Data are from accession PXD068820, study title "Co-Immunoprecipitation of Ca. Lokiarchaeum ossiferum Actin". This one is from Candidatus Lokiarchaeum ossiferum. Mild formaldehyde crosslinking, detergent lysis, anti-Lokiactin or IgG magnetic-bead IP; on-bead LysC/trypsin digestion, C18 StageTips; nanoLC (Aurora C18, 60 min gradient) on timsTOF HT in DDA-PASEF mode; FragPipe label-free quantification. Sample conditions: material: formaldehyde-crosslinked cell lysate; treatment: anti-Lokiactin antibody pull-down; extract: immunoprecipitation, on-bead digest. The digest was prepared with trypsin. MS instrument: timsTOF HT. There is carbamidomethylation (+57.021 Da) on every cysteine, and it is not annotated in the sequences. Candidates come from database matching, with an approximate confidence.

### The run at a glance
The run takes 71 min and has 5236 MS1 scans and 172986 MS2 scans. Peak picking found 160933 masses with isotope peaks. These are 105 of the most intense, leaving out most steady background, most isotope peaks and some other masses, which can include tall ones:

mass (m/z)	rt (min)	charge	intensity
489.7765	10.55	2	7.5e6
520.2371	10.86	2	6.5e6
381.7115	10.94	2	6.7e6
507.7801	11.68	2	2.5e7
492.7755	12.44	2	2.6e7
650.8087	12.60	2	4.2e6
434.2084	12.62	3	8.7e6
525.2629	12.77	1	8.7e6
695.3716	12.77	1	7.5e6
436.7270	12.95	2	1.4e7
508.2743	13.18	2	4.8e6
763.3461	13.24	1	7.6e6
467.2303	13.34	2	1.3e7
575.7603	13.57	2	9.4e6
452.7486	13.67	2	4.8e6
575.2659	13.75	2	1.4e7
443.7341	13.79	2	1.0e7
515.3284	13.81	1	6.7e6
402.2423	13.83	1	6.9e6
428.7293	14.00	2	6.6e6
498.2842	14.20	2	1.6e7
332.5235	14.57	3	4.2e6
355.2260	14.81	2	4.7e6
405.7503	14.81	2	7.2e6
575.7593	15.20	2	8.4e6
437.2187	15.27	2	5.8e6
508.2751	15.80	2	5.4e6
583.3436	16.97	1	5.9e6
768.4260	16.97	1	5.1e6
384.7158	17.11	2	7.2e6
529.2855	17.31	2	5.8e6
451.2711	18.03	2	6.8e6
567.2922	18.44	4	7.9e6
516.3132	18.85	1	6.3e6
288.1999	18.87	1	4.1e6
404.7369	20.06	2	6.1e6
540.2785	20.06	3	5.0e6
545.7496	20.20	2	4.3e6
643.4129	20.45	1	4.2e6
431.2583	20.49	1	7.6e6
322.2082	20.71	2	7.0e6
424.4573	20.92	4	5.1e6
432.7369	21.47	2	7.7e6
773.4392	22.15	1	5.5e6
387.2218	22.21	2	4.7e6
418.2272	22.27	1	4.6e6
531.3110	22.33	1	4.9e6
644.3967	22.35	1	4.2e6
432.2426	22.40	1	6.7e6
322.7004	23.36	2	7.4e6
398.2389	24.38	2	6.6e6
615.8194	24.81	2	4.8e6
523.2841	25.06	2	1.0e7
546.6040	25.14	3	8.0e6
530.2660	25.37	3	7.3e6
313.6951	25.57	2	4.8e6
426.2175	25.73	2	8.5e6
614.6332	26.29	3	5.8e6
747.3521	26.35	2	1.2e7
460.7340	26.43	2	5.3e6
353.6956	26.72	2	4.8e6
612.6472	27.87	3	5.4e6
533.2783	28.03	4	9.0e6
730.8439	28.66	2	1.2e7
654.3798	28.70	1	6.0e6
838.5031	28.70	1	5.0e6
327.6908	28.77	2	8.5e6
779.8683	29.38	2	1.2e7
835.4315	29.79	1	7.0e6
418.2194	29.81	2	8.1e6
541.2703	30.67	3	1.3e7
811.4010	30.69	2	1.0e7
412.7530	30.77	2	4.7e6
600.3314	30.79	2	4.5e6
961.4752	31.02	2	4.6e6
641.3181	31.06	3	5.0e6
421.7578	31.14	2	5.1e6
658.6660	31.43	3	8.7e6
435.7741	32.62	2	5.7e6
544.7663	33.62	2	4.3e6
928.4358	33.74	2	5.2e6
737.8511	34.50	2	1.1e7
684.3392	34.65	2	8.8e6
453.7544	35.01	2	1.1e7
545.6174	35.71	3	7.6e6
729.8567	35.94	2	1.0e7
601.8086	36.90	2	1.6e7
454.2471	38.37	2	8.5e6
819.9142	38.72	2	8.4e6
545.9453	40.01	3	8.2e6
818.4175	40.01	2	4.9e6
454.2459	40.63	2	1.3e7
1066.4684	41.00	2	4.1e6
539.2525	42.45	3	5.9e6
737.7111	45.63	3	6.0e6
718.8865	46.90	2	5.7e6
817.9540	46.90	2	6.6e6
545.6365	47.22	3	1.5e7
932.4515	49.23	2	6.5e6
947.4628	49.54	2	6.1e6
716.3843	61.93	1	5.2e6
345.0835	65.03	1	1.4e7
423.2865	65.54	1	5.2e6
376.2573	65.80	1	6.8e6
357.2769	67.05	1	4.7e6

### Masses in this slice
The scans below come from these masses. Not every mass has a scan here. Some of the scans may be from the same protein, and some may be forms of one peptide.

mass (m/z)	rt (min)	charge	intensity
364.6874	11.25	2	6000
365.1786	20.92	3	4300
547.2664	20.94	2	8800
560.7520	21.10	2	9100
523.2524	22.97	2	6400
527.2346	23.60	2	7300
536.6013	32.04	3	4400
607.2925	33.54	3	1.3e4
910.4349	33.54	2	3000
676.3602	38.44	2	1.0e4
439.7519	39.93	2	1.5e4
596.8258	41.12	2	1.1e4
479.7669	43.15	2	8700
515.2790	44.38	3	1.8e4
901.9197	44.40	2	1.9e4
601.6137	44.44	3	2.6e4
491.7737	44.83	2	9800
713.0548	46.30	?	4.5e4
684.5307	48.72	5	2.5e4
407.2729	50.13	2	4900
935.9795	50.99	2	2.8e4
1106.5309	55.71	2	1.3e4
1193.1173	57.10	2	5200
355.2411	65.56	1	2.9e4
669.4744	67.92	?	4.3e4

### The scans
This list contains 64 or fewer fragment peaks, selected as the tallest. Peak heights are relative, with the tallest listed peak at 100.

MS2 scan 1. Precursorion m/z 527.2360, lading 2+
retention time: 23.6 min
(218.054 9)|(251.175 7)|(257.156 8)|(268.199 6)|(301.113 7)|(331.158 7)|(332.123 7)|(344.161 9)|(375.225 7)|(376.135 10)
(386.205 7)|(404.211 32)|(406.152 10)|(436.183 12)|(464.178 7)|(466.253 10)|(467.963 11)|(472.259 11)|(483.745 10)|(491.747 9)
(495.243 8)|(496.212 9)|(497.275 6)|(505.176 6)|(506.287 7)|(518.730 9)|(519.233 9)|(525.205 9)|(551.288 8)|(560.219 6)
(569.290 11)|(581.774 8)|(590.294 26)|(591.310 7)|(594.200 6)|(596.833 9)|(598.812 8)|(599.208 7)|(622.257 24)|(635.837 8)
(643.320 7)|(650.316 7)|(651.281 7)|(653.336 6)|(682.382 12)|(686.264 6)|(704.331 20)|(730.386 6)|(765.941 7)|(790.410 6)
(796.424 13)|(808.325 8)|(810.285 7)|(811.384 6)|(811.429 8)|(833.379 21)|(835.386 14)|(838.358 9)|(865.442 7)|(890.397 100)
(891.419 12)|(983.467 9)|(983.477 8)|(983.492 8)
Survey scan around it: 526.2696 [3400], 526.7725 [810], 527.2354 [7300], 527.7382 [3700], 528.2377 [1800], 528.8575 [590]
ID: YGENWEQK
How sure: almost certain, 99%
What each peak is:
- y3 +EQK, 404.211
- y4 +W, 590.294
- y5 +N, 704.331
- y6 +E, 833.379
- y7 +G, 890.397
- b4, 464.178
- y3-H2O, 386.205
- y5-NH3++, 344.161
- b3-H2O, 332.123
- a4, 436.183
- prec-NH3++, 518.730
- internal GEN, 301.113
- prec-NH3++ iso1, 519.233

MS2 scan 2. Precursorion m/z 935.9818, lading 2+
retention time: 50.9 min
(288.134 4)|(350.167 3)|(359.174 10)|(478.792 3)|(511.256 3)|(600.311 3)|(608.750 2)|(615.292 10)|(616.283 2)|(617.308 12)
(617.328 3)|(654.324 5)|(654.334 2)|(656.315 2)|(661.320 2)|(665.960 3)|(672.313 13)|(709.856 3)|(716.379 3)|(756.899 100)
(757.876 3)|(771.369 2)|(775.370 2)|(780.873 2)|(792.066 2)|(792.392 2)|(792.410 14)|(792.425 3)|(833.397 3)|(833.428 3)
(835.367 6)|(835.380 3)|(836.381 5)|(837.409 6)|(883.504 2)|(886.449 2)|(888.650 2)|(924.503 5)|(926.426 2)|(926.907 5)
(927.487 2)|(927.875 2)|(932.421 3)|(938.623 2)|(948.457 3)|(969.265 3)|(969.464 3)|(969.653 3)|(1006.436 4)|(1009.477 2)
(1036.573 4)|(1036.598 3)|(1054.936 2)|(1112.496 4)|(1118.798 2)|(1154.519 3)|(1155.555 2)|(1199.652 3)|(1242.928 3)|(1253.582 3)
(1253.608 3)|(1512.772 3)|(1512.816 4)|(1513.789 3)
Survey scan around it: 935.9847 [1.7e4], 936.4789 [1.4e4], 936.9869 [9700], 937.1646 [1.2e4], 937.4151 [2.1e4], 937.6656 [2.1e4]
ID: MGVAPPTGVLLYGPPGCGK
How sure: highly likely, 90%
What each peak is:
- y6, 615.292
- y7 +G, 672.313
- y8 +Y, 835.380
- y9 +L, 948.457
- y15, 1512.772
- y15++, 756.899
- y16++ +A, 792.410
- b3 +MGV, 288.134
- b4 +A, 359.174
- b7 +PPT, 654.324
- b11, 1036.598
- b12 +Y, 1199.652
- y17-NH3++, 833.428

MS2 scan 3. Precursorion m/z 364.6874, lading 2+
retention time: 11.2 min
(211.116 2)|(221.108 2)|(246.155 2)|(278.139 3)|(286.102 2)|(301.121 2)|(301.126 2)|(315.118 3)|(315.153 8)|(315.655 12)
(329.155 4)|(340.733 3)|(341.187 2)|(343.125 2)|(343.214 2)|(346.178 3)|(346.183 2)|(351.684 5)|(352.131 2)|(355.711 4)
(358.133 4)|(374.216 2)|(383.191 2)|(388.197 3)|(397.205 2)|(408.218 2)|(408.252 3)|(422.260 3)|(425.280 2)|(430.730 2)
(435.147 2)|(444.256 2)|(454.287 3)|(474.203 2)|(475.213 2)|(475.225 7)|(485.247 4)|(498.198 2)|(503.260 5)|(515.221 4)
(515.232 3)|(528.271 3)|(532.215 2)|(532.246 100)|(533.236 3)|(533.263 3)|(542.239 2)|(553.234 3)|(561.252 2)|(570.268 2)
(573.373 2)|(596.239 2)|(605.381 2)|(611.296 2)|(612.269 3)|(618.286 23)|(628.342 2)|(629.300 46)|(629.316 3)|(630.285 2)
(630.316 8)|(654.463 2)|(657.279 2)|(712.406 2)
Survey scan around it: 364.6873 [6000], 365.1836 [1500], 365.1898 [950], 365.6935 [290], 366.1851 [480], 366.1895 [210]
ID: VPGENGR
How sure: more likely than not, 80%
What each peak is:
- y3 +NGR, 346.183
- y4 +E, 475.225
- y5 +G, 532.246
- y6 +P, 629.300
- y6++, 315.153
- b4, 383.191
- y3-NH3, 329.155
- y5-NH3, 515.221
- y6-NH3, 612.269
- internal GENG, 358.133

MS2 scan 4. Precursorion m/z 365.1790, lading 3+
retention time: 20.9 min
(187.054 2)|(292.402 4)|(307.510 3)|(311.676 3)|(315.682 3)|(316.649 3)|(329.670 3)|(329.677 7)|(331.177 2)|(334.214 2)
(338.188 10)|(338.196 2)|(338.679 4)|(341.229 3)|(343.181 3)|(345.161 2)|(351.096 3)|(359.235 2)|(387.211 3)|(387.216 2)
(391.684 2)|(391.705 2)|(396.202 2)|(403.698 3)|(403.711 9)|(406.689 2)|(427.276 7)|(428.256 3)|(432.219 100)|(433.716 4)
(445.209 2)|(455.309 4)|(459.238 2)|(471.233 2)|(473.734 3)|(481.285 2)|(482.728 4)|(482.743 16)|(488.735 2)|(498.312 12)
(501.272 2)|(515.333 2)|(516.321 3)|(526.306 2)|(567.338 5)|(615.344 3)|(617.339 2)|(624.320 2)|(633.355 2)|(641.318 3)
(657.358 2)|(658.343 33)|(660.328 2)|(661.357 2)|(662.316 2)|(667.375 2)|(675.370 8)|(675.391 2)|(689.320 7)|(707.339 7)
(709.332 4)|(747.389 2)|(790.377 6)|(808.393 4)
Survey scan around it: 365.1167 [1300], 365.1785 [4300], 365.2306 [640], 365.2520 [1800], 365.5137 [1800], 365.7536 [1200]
ID: ETGMCALRR
How sure: almost certain, 99%
What each peak is:
- y4, 515.333
- y5 +C, 675.370
- y5++, 338.188
- y6++ +M, 403.711
- y7++ +G, 432.219
- y8++ +T, 482.743
- y3-NH3, 427.276
- y4-NH3, 498.312
- y5-NH3, 658.343
- y5-NH3++, 329.677
- y8-H2O++, 473.734
- internal ALR, 341.229

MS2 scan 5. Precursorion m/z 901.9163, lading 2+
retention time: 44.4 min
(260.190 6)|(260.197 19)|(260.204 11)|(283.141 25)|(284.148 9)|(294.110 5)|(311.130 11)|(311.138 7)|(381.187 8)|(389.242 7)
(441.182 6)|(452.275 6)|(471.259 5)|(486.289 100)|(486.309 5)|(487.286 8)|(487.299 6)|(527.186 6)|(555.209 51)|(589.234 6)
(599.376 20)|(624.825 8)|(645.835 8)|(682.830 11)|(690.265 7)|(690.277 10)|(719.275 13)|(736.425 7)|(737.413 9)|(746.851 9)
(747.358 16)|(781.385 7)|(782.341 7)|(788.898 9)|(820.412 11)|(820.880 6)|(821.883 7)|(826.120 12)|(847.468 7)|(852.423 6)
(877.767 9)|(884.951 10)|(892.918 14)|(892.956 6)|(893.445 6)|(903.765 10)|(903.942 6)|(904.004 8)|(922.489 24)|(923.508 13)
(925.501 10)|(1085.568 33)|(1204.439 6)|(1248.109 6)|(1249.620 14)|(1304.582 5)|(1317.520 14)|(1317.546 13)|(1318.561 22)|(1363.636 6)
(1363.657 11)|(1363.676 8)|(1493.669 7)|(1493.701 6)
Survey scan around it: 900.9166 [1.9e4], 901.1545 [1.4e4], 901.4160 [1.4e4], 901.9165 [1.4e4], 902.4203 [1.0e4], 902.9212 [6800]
ID: YFEDYYGEHIPEIK
How sure: almost certain, 99%
What each peak is:
- y2 +IK, 260.197
- y3 +E, 389.242
- y4 +P, 486.289
- y5 +I, 599.376
- y6 +H, 736.425
- y8 +GE, 922.489
- y9 +Y, 1085.568
- y10++ +Y, 624.825
- y11 +D, 1363.657
- y12++ +E, 746.851
- b2 +YF, 311.138
- b4 +ED, 555.209
- b9, 1204.439
- b10 +I, 1317.546
- y7-H2O, 847.468
- a2, 283.141
- prec-H2O++, 892.918

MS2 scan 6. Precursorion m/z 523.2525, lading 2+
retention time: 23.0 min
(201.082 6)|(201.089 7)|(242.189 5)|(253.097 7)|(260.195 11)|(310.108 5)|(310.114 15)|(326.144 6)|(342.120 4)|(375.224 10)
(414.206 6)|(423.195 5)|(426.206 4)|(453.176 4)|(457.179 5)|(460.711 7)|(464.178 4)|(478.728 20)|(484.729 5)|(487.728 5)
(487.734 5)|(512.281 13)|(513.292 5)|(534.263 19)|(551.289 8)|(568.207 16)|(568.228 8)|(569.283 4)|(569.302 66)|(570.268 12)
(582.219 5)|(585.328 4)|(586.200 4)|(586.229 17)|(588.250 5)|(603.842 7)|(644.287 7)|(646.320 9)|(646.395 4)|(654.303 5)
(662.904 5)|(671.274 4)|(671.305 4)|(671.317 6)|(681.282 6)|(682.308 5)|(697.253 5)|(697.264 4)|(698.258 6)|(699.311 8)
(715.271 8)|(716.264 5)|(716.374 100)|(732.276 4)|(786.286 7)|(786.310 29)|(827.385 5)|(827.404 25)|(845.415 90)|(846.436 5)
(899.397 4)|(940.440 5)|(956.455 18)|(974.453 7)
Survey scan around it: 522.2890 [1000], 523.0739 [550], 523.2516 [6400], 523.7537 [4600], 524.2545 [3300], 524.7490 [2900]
ID: AEEFGHDLK
How sure: almost certain, 99%
What each peak is:
- y2 +LK, 260.195
- y3 +D, 375.224
- y4 +H, 512.281
- y5 +G, 569.302
- y6 +F, 716.374
- y7 +E, 845.415
- y8 +E, 974.453
- y8++, 487.734
- b2 +AE, 201.089
- b6, 671.274
- b7 +D, 786.310
- b8 +L, 899.397
- y2-H2O, 242.189
- y5-H2O, 551.289
- y7-H2O, 827.404
- y7-H2O++, 414.206
- y8-H2O, 956.455
- y8-H2O++, 478.728
- internal GHD, 310.114

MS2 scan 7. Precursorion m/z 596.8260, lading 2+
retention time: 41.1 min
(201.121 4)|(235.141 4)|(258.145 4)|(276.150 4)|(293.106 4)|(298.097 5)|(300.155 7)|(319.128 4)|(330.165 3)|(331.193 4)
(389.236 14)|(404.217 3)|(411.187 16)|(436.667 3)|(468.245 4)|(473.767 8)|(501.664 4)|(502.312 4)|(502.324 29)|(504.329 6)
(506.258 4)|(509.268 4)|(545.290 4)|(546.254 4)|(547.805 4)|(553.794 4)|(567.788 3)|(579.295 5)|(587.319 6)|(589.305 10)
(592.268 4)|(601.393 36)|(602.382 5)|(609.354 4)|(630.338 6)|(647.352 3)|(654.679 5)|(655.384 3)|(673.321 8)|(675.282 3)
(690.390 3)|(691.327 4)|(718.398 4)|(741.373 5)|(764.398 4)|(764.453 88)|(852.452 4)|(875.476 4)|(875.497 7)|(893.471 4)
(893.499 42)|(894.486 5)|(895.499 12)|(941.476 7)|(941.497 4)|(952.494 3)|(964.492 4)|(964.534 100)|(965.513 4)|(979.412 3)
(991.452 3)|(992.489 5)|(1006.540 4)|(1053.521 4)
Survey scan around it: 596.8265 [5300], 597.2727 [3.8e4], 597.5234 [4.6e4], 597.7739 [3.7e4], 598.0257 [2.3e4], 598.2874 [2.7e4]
ID: EVAEYVILEK
How sure: almost certain, 99%
What each peak is:
- y2 +EK, 276.150
- y3 +L, 389.236
- y4 +I, 502.324
- y5 +V, 601.393
- y6 +Y, 764.453
- y7 +E, 893.499
- y8 +A, 964.534
- b3 +EVA, 300.155
- b5 +EY, 592.268
- b6 +V, 691.327
- y2-H2O, 258.145
- y7-H2O, 875.497
- y8-H2O++, 473.767
- b4-H2O, 411.187
- b6-H2O, 673.321
- a2, 201.121

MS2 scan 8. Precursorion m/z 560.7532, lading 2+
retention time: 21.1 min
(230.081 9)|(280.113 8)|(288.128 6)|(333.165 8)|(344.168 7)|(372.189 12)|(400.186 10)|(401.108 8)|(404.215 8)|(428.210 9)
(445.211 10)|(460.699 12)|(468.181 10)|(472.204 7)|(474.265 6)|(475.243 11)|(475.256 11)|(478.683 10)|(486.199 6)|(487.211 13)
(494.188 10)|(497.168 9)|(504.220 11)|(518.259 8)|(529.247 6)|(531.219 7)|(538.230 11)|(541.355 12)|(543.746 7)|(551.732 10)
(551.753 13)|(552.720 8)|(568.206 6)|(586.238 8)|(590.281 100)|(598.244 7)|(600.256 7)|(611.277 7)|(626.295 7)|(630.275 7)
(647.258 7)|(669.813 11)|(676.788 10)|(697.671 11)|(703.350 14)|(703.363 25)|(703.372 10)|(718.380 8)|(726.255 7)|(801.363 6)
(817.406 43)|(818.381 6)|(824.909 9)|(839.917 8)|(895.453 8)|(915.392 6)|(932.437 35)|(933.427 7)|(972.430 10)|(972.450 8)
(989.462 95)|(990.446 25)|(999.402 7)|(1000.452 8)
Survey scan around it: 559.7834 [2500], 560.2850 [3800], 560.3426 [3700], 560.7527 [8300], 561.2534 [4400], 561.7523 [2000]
ID: MGDNIDAAGEK
How sure: almost certain, 99%
What each peak is:
- y4, 404.215
- y5 +A, 475.256
- y6 +D, 590.281
- y7 +I, 703.363
- y8 +N, 817.406
- y9 +D, 932.437
- y10 +G, 989.462
- b5, 531.219
- y10-NH3, 972.430
- b4-NH3, 401.108
- prec-H2O++, 551.753
- internal GDNI, 400.186

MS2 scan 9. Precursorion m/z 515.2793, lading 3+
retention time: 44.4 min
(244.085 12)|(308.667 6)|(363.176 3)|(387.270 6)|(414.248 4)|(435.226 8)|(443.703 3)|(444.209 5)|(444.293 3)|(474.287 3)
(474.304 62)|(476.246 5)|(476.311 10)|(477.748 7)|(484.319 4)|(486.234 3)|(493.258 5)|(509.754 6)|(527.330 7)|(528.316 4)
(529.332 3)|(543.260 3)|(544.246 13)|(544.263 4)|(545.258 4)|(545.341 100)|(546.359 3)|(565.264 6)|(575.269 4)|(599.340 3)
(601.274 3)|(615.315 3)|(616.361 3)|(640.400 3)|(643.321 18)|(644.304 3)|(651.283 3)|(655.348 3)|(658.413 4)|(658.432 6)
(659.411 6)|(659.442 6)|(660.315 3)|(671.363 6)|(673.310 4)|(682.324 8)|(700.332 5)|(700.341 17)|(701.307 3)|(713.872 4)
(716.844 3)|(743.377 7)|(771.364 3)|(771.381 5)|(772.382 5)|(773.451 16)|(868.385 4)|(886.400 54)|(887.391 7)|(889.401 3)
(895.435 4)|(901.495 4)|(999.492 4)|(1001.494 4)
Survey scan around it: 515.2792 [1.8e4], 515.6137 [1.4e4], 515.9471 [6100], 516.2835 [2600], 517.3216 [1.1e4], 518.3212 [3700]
ID: VSHGYVGADIASLVR
How sure: almost certain, 99%
What each peak is:
- y3 +LVR, 387.270
- y4 +S, 474.304
- y5 +A, 545.341
- y6 +I, 658.432
- y7 +D, 773.451
- y9 +GA, 901.495
- b5, 544.246
- b6 +V, 643.321
- b7 +G, 700.341
- b8 +A, 771.381
- b9 +D, 886.400
- b9++, 443.703
- b10 +I, 999.492
- y5-H2O, 527.330
- y5-NH3, 528.316
- y14-H2O++, 713.872
- b4-H2O, 363.176
- b7-H2O, 682.324
- b9-H2O, 868.385
- b8 iso1, 772.382

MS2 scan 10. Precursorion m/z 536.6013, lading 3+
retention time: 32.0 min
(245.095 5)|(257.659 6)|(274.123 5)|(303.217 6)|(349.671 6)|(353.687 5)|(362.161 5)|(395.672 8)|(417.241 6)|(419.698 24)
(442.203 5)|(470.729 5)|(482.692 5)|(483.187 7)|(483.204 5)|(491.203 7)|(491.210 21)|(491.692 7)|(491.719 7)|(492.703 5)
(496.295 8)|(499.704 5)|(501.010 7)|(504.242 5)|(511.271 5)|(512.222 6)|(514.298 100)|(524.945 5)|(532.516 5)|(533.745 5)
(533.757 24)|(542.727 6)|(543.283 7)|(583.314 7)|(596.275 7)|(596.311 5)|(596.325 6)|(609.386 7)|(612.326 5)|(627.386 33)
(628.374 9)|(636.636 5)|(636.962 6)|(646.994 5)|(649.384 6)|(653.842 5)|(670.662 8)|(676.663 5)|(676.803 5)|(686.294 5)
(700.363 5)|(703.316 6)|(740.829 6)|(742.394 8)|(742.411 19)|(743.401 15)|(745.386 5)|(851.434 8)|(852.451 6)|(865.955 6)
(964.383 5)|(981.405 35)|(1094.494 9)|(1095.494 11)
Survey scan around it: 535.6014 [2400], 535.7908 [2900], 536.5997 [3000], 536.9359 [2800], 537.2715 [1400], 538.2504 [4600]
ID: KREECYDLPEIR
How sure: almost certain, 99%
What each peak is:
- y3 +EIR, 417.241
- y4 +P, 514.298
- y5 +L, 627.386
- y6 +D, 742.411
- b4, 543.283
- b5 +C, 703.316
- b7 +YD, 981.405
- b7++, 491.210
- b8 +L, 1094.494
- b9++ +P, 596.275
- y4-H2O, 496.295
- b5-NH3, 686.294
- b7-NH3, 964.383
- b7-NH3++, 482.692
- b8 iso1, 1095.494

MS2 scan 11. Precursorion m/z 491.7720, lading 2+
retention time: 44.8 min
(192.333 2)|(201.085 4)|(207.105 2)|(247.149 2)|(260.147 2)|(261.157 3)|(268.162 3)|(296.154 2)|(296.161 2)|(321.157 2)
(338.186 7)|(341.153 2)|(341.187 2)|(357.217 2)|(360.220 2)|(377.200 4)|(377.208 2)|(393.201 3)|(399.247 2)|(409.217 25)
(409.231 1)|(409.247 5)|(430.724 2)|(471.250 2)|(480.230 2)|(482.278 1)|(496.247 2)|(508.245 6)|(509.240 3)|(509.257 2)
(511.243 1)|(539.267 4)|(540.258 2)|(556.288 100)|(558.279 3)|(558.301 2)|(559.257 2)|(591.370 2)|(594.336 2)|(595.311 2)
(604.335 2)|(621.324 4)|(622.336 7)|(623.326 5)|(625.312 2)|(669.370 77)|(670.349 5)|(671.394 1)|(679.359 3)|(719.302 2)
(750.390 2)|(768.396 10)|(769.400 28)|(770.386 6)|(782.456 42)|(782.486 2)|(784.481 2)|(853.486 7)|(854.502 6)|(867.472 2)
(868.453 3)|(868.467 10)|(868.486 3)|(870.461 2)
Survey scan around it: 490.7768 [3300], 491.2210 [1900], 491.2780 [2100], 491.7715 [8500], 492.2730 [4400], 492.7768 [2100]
ID: EALIFAYR
How sure: almost certain, 99%
What each peak is:
- y2 +YR, 338.186
- y3 +A, 409.217
- y4 +F, 556.288
- y5 +I, 669.370
- y6 +L, 782.456
- y7 +A, 853.486
- b2 +EA, 201.085
- y2-NH3, 321.157
- y4-NH3, 539.267
- b3-H2O, 296.161
- b4-H2O, 409.247
- internal IF, 261.157
Likely co-fragmented peptide: IVFLMTEK (2+), giving y3 377.200, y4 508.245, y5 621.324, y6 768.396

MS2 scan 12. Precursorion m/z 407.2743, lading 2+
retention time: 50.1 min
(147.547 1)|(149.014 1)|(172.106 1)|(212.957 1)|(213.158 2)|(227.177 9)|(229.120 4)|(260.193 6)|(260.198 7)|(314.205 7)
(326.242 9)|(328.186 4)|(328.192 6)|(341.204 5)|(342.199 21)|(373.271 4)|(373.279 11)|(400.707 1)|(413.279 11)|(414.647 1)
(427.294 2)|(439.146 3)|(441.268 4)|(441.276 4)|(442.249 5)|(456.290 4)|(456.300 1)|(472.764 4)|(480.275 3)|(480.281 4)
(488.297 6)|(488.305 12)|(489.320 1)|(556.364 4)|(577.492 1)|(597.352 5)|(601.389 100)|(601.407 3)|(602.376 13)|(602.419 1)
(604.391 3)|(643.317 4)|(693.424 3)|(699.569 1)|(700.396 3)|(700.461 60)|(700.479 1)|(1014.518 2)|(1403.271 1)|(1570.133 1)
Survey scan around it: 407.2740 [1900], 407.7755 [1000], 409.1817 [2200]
ID: LVLDILK
How sure: highly likely, 85%
What each peak is:
- y2 +LK, 260.198
- y3 +I, 373.279
- y4 +D, 488.305
- y5 +L, 601.389
- y6 +V, 700.461
- b2 +LV, 213.158
- b3 +L, 326.242
- b4 +D, 441.268
- internal IL, 227.177
- internal VLD, 328.186
- internal LDI, 342.199

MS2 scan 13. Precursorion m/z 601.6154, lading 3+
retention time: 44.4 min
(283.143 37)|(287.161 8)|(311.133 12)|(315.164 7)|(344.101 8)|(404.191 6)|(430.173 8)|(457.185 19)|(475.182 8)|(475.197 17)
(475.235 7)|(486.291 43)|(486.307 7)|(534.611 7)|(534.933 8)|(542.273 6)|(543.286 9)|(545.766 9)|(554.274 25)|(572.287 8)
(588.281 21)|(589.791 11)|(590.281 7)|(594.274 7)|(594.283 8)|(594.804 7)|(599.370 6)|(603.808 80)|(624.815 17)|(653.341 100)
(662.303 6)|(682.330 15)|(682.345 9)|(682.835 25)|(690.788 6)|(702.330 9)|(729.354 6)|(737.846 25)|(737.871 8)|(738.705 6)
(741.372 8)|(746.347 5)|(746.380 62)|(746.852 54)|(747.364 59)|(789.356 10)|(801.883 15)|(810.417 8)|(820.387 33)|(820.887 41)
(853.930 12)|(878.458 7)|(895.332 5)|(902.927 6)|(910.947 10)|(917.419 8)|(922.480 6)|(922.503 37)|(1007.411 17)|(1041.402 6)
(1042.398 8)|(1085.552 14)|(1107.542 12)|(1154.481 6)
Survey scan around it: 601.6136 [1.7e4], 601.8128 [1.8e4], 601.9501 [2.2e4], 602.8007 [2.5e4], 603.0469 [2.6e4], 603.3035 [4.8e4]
Same neutral mass as scan 5, at another charge and at about the same time. The peaks in common include scan 5's b2, y4, y5, y8, y9, y10++ and y12++.
ID: YFEDYYGEHIPEIK
How sure: almost certain, 99%
What each peak is:
- y4, 486.291
- y5 +I, 599.370
- y8 +GEH, 922.503
- y9 +Y, 1085.552
- y9++, 543.286
- y10++ +Y, 624.815
- y11++ +D, 682.330
- y12++ +E, 746.852
- y13++ +F, 820.387
- b2 +YF, 311.133
- y12-H2O++, 737.846
- a2, 283.143
- y11++ iso1, 682.835
- y13++ iso1, 820.887

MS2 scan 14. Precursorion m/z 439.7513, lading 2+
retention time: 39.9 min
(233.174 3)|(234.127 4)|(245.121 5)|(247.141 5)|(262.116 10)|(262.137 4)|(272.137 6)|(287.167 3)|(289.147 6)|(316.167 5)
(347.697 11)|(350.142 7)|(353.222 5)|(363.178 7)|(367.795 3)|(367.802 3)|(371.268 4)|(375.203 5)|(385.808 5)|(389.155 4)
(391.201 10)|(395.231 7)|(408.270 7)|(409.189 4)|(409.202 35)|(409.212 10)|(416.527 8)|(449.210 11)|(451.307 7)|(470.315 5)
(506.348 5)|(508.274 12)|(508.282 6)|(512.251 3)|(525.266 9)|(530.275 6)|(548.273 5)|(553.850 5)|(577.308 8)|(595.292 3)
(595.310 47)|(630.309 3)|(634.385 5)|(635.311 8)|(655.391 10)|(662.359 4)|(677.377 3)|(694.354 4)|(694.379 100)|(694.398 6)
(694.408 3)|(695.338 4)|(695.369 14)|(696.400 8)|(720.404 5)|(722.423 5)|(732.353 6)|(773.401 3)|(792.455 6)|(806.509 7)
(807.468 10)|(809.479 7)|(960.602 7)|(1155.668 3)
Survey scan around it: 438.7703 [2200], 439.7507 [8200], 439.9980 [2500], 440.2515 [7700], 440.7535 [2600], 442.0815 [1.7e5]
ID: ALVSVFDK
How sure: almost certain, 99%
What each peak is:
- y2 +DK, 262.137
- y3 +F, 409.212
- y4 +V, 508.274
- y5 +S, 595.310
- y6 +V, 694.379
- y6++, 347.697
- y7 +L, 807.468
- y3-H2O, 391.201
- y5-H2O, 577.308
- y7-H2O++, 395.231
- b4-H2O, 353.222

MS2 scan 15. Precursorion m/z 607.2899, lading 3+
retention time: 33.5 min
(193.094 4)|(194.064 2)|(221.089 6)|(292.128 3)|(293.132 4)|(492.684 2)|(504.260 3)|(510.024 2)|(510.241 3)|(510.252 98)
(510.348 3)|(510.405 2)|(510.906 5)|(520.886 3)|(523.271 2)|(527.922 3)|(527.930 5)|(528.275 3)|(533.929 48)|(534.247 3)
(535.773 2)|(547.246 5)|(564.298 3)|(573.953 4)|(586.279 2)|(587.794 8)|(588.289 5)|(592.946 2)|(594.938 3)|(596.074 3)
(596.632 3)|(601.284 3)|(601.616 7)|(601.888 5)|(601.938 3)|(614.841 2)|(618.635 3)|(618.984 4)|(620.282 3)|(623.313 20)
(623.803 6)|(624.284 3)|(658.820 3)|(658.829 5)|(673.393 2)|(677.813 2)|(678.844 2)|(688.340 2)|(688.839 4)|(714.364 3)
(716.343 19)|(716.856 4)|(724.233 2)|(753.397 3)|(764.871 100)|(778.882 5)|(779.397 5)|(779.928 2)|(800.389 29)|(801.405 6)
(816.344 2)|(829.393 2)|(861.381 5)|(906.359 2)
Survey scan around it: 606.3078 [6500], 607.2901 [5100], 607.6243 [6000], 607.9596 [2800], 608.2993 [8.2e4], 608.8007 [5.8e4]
ID: GYAPDAAESAADRVEAAR
How sure: highly likely, 90%
What each peak is:
- y10++, 523.271
- y11++ +E, 587.794
- y12++ +A, 623.313
- y13++ +A, 658.829
- y14++ +D, 716.343
- y15++ +P, 764.871
- y15+++, 510.252
- y16++ +A, 800.389
- y16+++, 533.929
- b2 +GY, 221.089
- b3 +A, 292.128
- y5-NH3, 528.275
- a2, 193.094
- prec-H2O+++, 601.284
- prec-NH3+++, 601.616

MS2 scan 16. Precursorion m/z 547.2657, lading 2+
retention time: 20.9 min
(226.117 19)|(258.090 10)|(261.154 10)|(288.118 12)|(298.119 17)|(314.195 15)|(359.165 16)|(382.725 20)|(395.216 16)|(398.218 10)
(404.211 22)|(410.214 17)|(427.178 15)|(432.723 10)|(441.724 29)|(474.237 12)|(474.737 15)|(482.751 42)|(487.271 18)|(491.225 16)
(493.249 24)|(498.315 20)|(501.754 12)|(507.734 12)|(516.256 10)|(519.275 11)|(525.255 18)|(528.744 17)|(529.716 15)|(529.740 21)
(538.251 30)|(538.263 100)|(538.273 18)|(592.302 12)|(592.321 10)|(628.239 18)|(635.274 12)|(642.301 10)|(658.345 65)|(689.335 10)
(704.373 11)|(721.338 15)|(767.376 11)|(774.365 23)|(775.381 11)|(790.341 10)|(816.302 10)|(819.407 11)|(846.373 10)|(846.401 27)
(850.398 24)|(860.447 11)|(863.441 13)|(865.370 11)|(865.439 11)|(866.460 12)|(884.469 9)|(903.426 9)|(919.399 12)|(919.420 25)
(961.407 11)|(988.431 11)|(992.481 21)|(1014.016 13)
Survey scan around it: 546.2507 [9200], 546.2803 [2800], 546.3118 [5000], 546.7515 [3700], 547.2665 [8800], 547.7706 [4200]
ID: ETGMCALRR
How sure: highly likely, 95%
What each peak is:
- y7, 863.441
- y8++ +T, 482.751
- b3 +ETG, 288.118
- b8, 919.420
- y2-NH3, 314.195
- y4-NH3, 498.315
- y5-NH3, 658.345
- y7-NH3, 846.401
- y8-NH3++, 474.237
- prec-H2O++, 538.263

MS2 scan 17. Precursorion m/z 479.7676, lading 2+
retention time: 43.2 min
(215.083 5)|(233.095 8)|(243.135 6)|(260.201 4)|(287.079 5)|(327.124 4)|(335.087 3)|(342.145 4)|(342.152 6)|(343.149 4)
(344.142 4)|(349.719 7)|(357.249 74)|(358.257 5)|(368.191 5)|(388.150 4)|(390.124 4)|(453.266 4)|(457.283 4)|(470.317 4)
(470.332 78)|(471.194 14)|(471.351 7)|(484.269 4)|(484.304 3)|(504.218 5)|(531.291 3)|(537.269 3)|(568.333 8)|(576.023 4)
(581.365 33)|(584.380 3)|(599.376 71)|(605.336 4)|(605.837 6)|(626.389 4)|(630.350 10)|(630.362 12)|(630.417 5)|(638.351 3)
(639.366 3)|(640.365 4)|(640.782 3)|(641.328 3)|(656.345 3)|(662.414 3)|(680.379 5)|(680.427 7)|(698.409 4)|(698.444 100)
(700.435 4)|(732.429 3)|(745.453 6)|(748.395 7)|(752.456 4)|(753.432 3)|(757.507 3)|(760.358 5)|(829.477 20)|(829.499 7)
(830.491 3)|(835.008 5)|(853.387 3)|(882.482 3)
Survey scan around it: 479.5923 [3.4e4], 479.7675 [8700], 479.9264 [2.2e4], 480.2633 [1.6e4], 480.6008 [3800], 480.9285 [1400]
ID: EMVELPLK
How sure: almost certain, 99%
What each peak is:
- y2 +LK, 260.201
- y3 +P, 357.249
- y4 +L, 470.332
- y5 +E, 599.376
- y6 +V, 698.444
- y7 +M, 829.477
- y5-H2O, 581.365
- y6-H2O, 680.427
- b3-H2O, 342.145
- b4-H2O, 471.194
- a2, 233.095
- internal EL, 243.135

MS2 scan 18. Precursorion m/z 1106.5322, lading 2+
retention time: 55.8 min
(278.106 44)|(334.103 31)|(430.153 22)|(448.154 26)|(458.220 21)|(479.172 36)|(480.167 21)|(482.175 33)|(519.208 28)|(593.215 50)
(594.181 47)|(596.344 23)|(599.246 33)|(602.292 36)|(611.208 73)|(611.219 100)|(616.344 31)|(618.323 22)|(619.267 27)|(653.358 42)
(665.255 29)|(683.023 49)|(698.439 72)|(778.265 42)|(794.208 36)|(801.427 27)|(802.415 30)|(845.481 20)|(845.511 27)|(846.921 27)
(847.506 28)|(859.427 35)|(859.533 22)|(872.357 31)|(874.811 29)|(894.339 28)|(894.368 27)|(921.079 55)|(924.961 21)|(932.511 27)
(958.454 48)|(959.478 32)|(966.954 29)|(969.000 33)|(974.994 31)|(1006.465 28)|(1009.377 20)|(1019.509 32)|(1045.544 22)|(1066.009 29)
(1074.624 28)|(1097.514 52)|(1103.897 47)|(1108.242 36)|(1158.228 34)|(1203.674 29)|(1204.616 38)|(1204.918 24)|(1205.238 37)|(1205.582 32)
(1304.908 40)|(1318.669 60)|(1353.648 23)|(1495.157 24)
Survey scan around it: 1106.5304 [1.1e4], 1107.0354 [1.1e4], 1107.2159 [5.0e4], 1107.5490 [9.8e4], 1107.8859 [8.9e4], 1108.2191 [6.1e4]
ID: YNSMDPSVDETQFPELLVK
How sure: highly likely, 90%
What each peak is:
- y6, 698.439
- y7 +F, 845.511
- y9 +TQ, 1074.624
- y10 +E, 1203.674
- y11 +D, 1318.669
- y14++ +PSV, 801.427
- b5, 611.208
- b8 +PSV, 894.368
- b9 +D, 1009.377
- y17-NH3++, 959.478
- b5-NH3, 594.181
- b7-NH3, 778.265
- prec-H2O++, 1097.514
- internal SMD, 334.103

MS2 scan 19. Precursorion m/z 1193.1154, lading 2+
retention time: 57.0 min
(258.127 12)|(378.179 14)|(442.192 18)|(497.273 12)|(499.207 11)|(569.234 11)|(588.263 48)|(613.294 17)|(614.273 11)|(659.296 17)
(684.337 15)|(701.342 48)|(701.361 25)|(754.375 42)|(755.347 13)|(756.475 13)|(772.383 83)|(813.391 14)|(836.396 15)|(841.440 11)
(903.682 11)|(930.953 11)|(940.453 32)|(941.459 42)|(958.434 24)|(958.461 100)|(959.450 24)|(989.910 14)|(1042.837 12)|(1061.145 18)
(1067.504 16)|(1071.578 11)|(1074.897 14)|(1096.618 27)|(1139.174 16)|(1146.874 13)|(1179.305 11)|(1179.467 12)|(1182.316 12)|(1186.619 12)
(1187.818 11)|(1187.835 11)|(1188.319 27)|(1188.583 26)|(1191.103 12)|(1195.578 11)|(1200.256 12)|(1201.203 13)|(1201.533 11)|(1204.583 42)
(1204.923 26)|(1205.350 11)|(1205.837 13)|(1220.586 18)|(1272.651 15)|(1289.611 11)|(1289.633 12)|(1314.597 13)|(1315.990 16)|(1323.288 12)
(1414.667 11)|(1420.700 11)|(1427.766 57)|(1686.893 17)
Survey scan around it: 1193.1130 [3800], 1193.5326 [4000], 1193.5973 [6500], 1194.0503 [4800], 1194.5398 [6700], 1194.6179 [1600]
ID: EQSTAAIAWPAYPQDQGLGIIR
How sure: highly likely, 90%
What each peak is:
- y7, 756.475
- y10 +PQD, 1096.618
- y13 +PAY, 1427.766
- b6, 588.263
- b7 +I, 701.342
- b8 +A, 772.383
- b9 +W, 958.461
- b12 +PAY, 1289.611
- b5-H2O, 499.207
- b8-H2O, 754.375
- b8-NH3, 755.347
- b9-H2O, 940.453

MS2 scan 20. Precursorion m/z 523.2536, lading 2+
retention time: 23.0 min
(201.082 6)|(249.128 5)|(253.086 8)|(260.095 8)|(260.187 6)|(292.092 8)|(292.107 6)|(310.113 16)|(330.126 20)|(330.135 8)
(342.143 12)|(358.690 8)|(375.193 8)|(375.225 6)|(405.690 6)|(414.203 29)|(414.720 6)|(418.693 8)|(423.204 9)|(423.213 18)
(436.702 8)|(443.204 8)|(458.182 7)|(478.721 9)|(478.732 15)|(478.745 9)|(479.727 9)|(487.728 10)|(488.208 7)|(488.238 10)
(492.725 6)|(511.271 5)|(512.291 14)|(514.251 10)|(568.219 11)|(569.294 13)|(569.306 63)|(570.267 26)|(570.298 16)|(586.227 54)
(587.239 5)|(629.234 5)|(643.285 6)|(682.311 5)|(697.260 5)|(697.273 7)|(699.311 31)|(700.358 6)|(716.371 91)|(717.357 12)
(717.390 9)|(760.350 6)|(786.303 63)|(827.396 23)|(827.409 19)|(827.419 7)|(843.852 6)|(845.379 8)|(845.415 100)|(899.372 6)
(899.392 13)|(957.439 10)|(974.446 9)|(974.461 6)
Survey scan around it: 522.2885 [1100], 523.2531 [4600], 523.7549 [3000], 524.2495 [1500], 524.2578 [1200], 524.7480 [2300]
Same precursor as scan 6 and at about the same time. The peaks in common include scan 6's b8, y3, y4, y5, y6, y7, y8 and y8++.
ID: AEEFGHDLK
How sure: almost certain, 99%
What each peak is:
- y3 +DLK, 375.225
- y4 +H, 512.291
- y5 +G, 569.306
- y6 +F, 716.371
- y6++, 358.690
- y7 +E, 845.415
- y7++, 423.213
- y8 +E, 974.461
- y8++, 487.728
- b3 +AEE, 330.126
- b7, 786.303
- b8 +L, 899.392
- y7-H2O, 827.409
- y7-H2O++, 414.203
- y8-NH3, 957.439
- y8-H2O++, 478.732
- prec-H2O++, 514.251
- internal GHD, 310.113

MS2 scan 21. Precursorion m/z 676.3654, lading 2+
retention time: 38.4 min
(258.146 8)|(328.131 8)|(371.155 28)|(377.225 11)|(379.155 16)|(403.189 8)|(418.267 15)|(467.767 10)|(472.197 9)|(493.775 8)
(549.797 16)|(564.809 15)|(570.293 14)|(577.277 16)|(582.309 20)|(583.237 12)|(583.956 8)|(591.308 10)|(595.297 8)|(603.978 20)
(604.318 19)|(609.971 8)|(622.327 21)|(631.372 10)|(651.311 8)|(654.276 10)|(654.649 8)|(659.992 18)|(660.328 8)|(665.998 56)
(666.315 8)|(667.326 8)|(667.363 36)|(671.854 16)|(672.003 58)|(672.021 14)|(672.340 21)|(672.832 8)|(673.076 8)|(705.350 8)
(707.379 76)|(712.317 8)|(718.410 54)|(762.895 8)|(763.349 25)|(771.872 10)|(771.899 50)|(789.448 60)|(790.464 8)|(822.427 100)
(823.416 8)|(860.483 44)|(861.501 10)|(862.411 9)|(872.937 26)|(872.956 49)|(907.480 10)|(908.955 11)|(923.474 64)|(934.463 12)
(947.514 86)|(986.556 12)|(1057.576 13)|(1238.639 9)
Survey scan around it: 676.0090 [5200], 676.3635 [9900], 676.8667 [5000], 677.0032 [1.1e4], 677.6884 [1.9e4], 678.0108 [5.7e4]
ID: IGSFSAASNVTGIK
How sure: almost certain, 99%
What each peak is:
- y4, 418.267
- y6 +NV, 631.372
- y7 +S, 718.410
- y8 +A, 789.448
- y9 +A, 860.483
- y10 +S, 947.514
- y12++ +SF, 591.308
- y13 +G, 1238.639
- b3 +IGS, 258.146
- b10, 934.463
- y12-H2O++, 582.309
- prec-H2O++, 667.363

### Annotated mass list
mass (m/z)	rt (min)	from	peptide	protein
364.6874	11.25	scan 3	VPGENGR (uncertain)	VCP-like ATPase (A0ABY6HW16), if the peptide is right
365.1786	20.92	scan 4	ETGMCALRR	VCP-like ATPase (A0ABY6HW16)
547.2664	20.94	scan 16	ETGMCALRR	VCP-like ATPase (A0ABY6HW16)
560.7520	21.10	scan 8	MGDNIDAAGEK	Uncharacterized protein (A0ABY6HX40)
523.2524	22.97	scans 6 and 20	AEEFGHDLK	Bifunctional purine biosynthesis protein PurH (A0ABY6HNS5)
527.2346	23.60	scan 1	YGENWEQK	Bifunctional purine biosynthesis protein PurH (A0ABY6HNS5)
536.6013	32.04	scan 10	KREECYDLPEIR	Bifunctional purine biosynthesis protein PurH (A0ABY6HNS5)
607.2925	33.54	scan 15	GYAPDAAESAADRVEAAR	Uncharacterized protein (A0ABY6HX40)
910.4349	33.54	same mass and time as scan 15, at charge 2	GYAPDAAESAADRVEAAR	Uncharacterized protein (A0ABY6HX40)
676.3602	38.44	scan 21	IGSFSAASNVTGIK	Cysteine desulfurase (A0ABY6HKQ2)
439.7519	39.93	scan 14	ALVSVFDK	Bifunctional purine biosynthesis protein PurH (A0ABY6HNS5)
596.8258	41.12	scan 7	EVAEYVILEK	Bifunctional purine biosynthesis protein PurH (A0ABY6HNS5)
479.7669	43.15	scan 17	EMVELPLK	VCP-like ATPase (A0ABY6HW16)
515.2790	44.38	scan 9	VSHGYVGADIASLVR	VCP-like ATPase (A0ABY6HW16)
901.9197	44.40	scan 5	YFEDYYGEHIPEIK	Solute-binding protein family 5 domain-containing protein (A0ABY6HR69)
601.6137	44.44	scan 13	YFEDYYGEHIPEIK	Solute-binding protein family 5 domain-containing protein (A0ABY6HR69)
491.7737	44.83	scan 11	EALIFAYR	Bifunctional purine biosynthesis protein PurH (A0ABY6HNS5)
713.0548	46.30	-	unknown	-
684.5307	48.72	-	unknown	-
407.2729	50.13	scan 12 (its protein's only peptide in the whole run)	LVLDILK	DUF211 domain-containing protein (A0ABY6HPU3) (rests on one peptide)
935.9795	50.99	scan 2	MGVAPPTGVLLYGPPGCGK	VCP-like ATPase (A0ABY6HW16)
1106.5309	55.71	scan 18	YNSMDPSVDETQFPELLVK	Bifunctional purine biosynthesis protein PurH (A0ABY6HNS5)
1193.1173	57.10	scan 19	EQSTAAIAWPAYPQDQGLGIIR	VCP-like ATPase (A0ABY6HW16)
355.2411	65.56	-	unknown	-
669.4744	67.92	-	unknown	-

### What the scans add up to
- Scans 1, 6, 7, 10, 11, 14, 18 and 20: 7 peptides of Bifunctional purine biosynthesis protein PurH (NEF87_001437, A0ABY6HNS5). These scans cover residues 7-14, 202-220, 230-237, 336-345, 382-393, 427-434 and 477-485 of its 545 residues.
- Scans 2, 4, 9, 16, 17 and 19: 5 peptides of VCP-like ATPase (NEF87_004010, A0ABY6HW16). These scans cover residues 58-79, 208-215, 392-415 and 496-514 of its 746 residues. Scan 3 may belong here too.
- Scans 8 and 15: 2 peptides of Uncharacterized protein (NEF87_004384, A0ABY6HX40). These scans cover residues 36-53 and 215-225 of its 336 residues.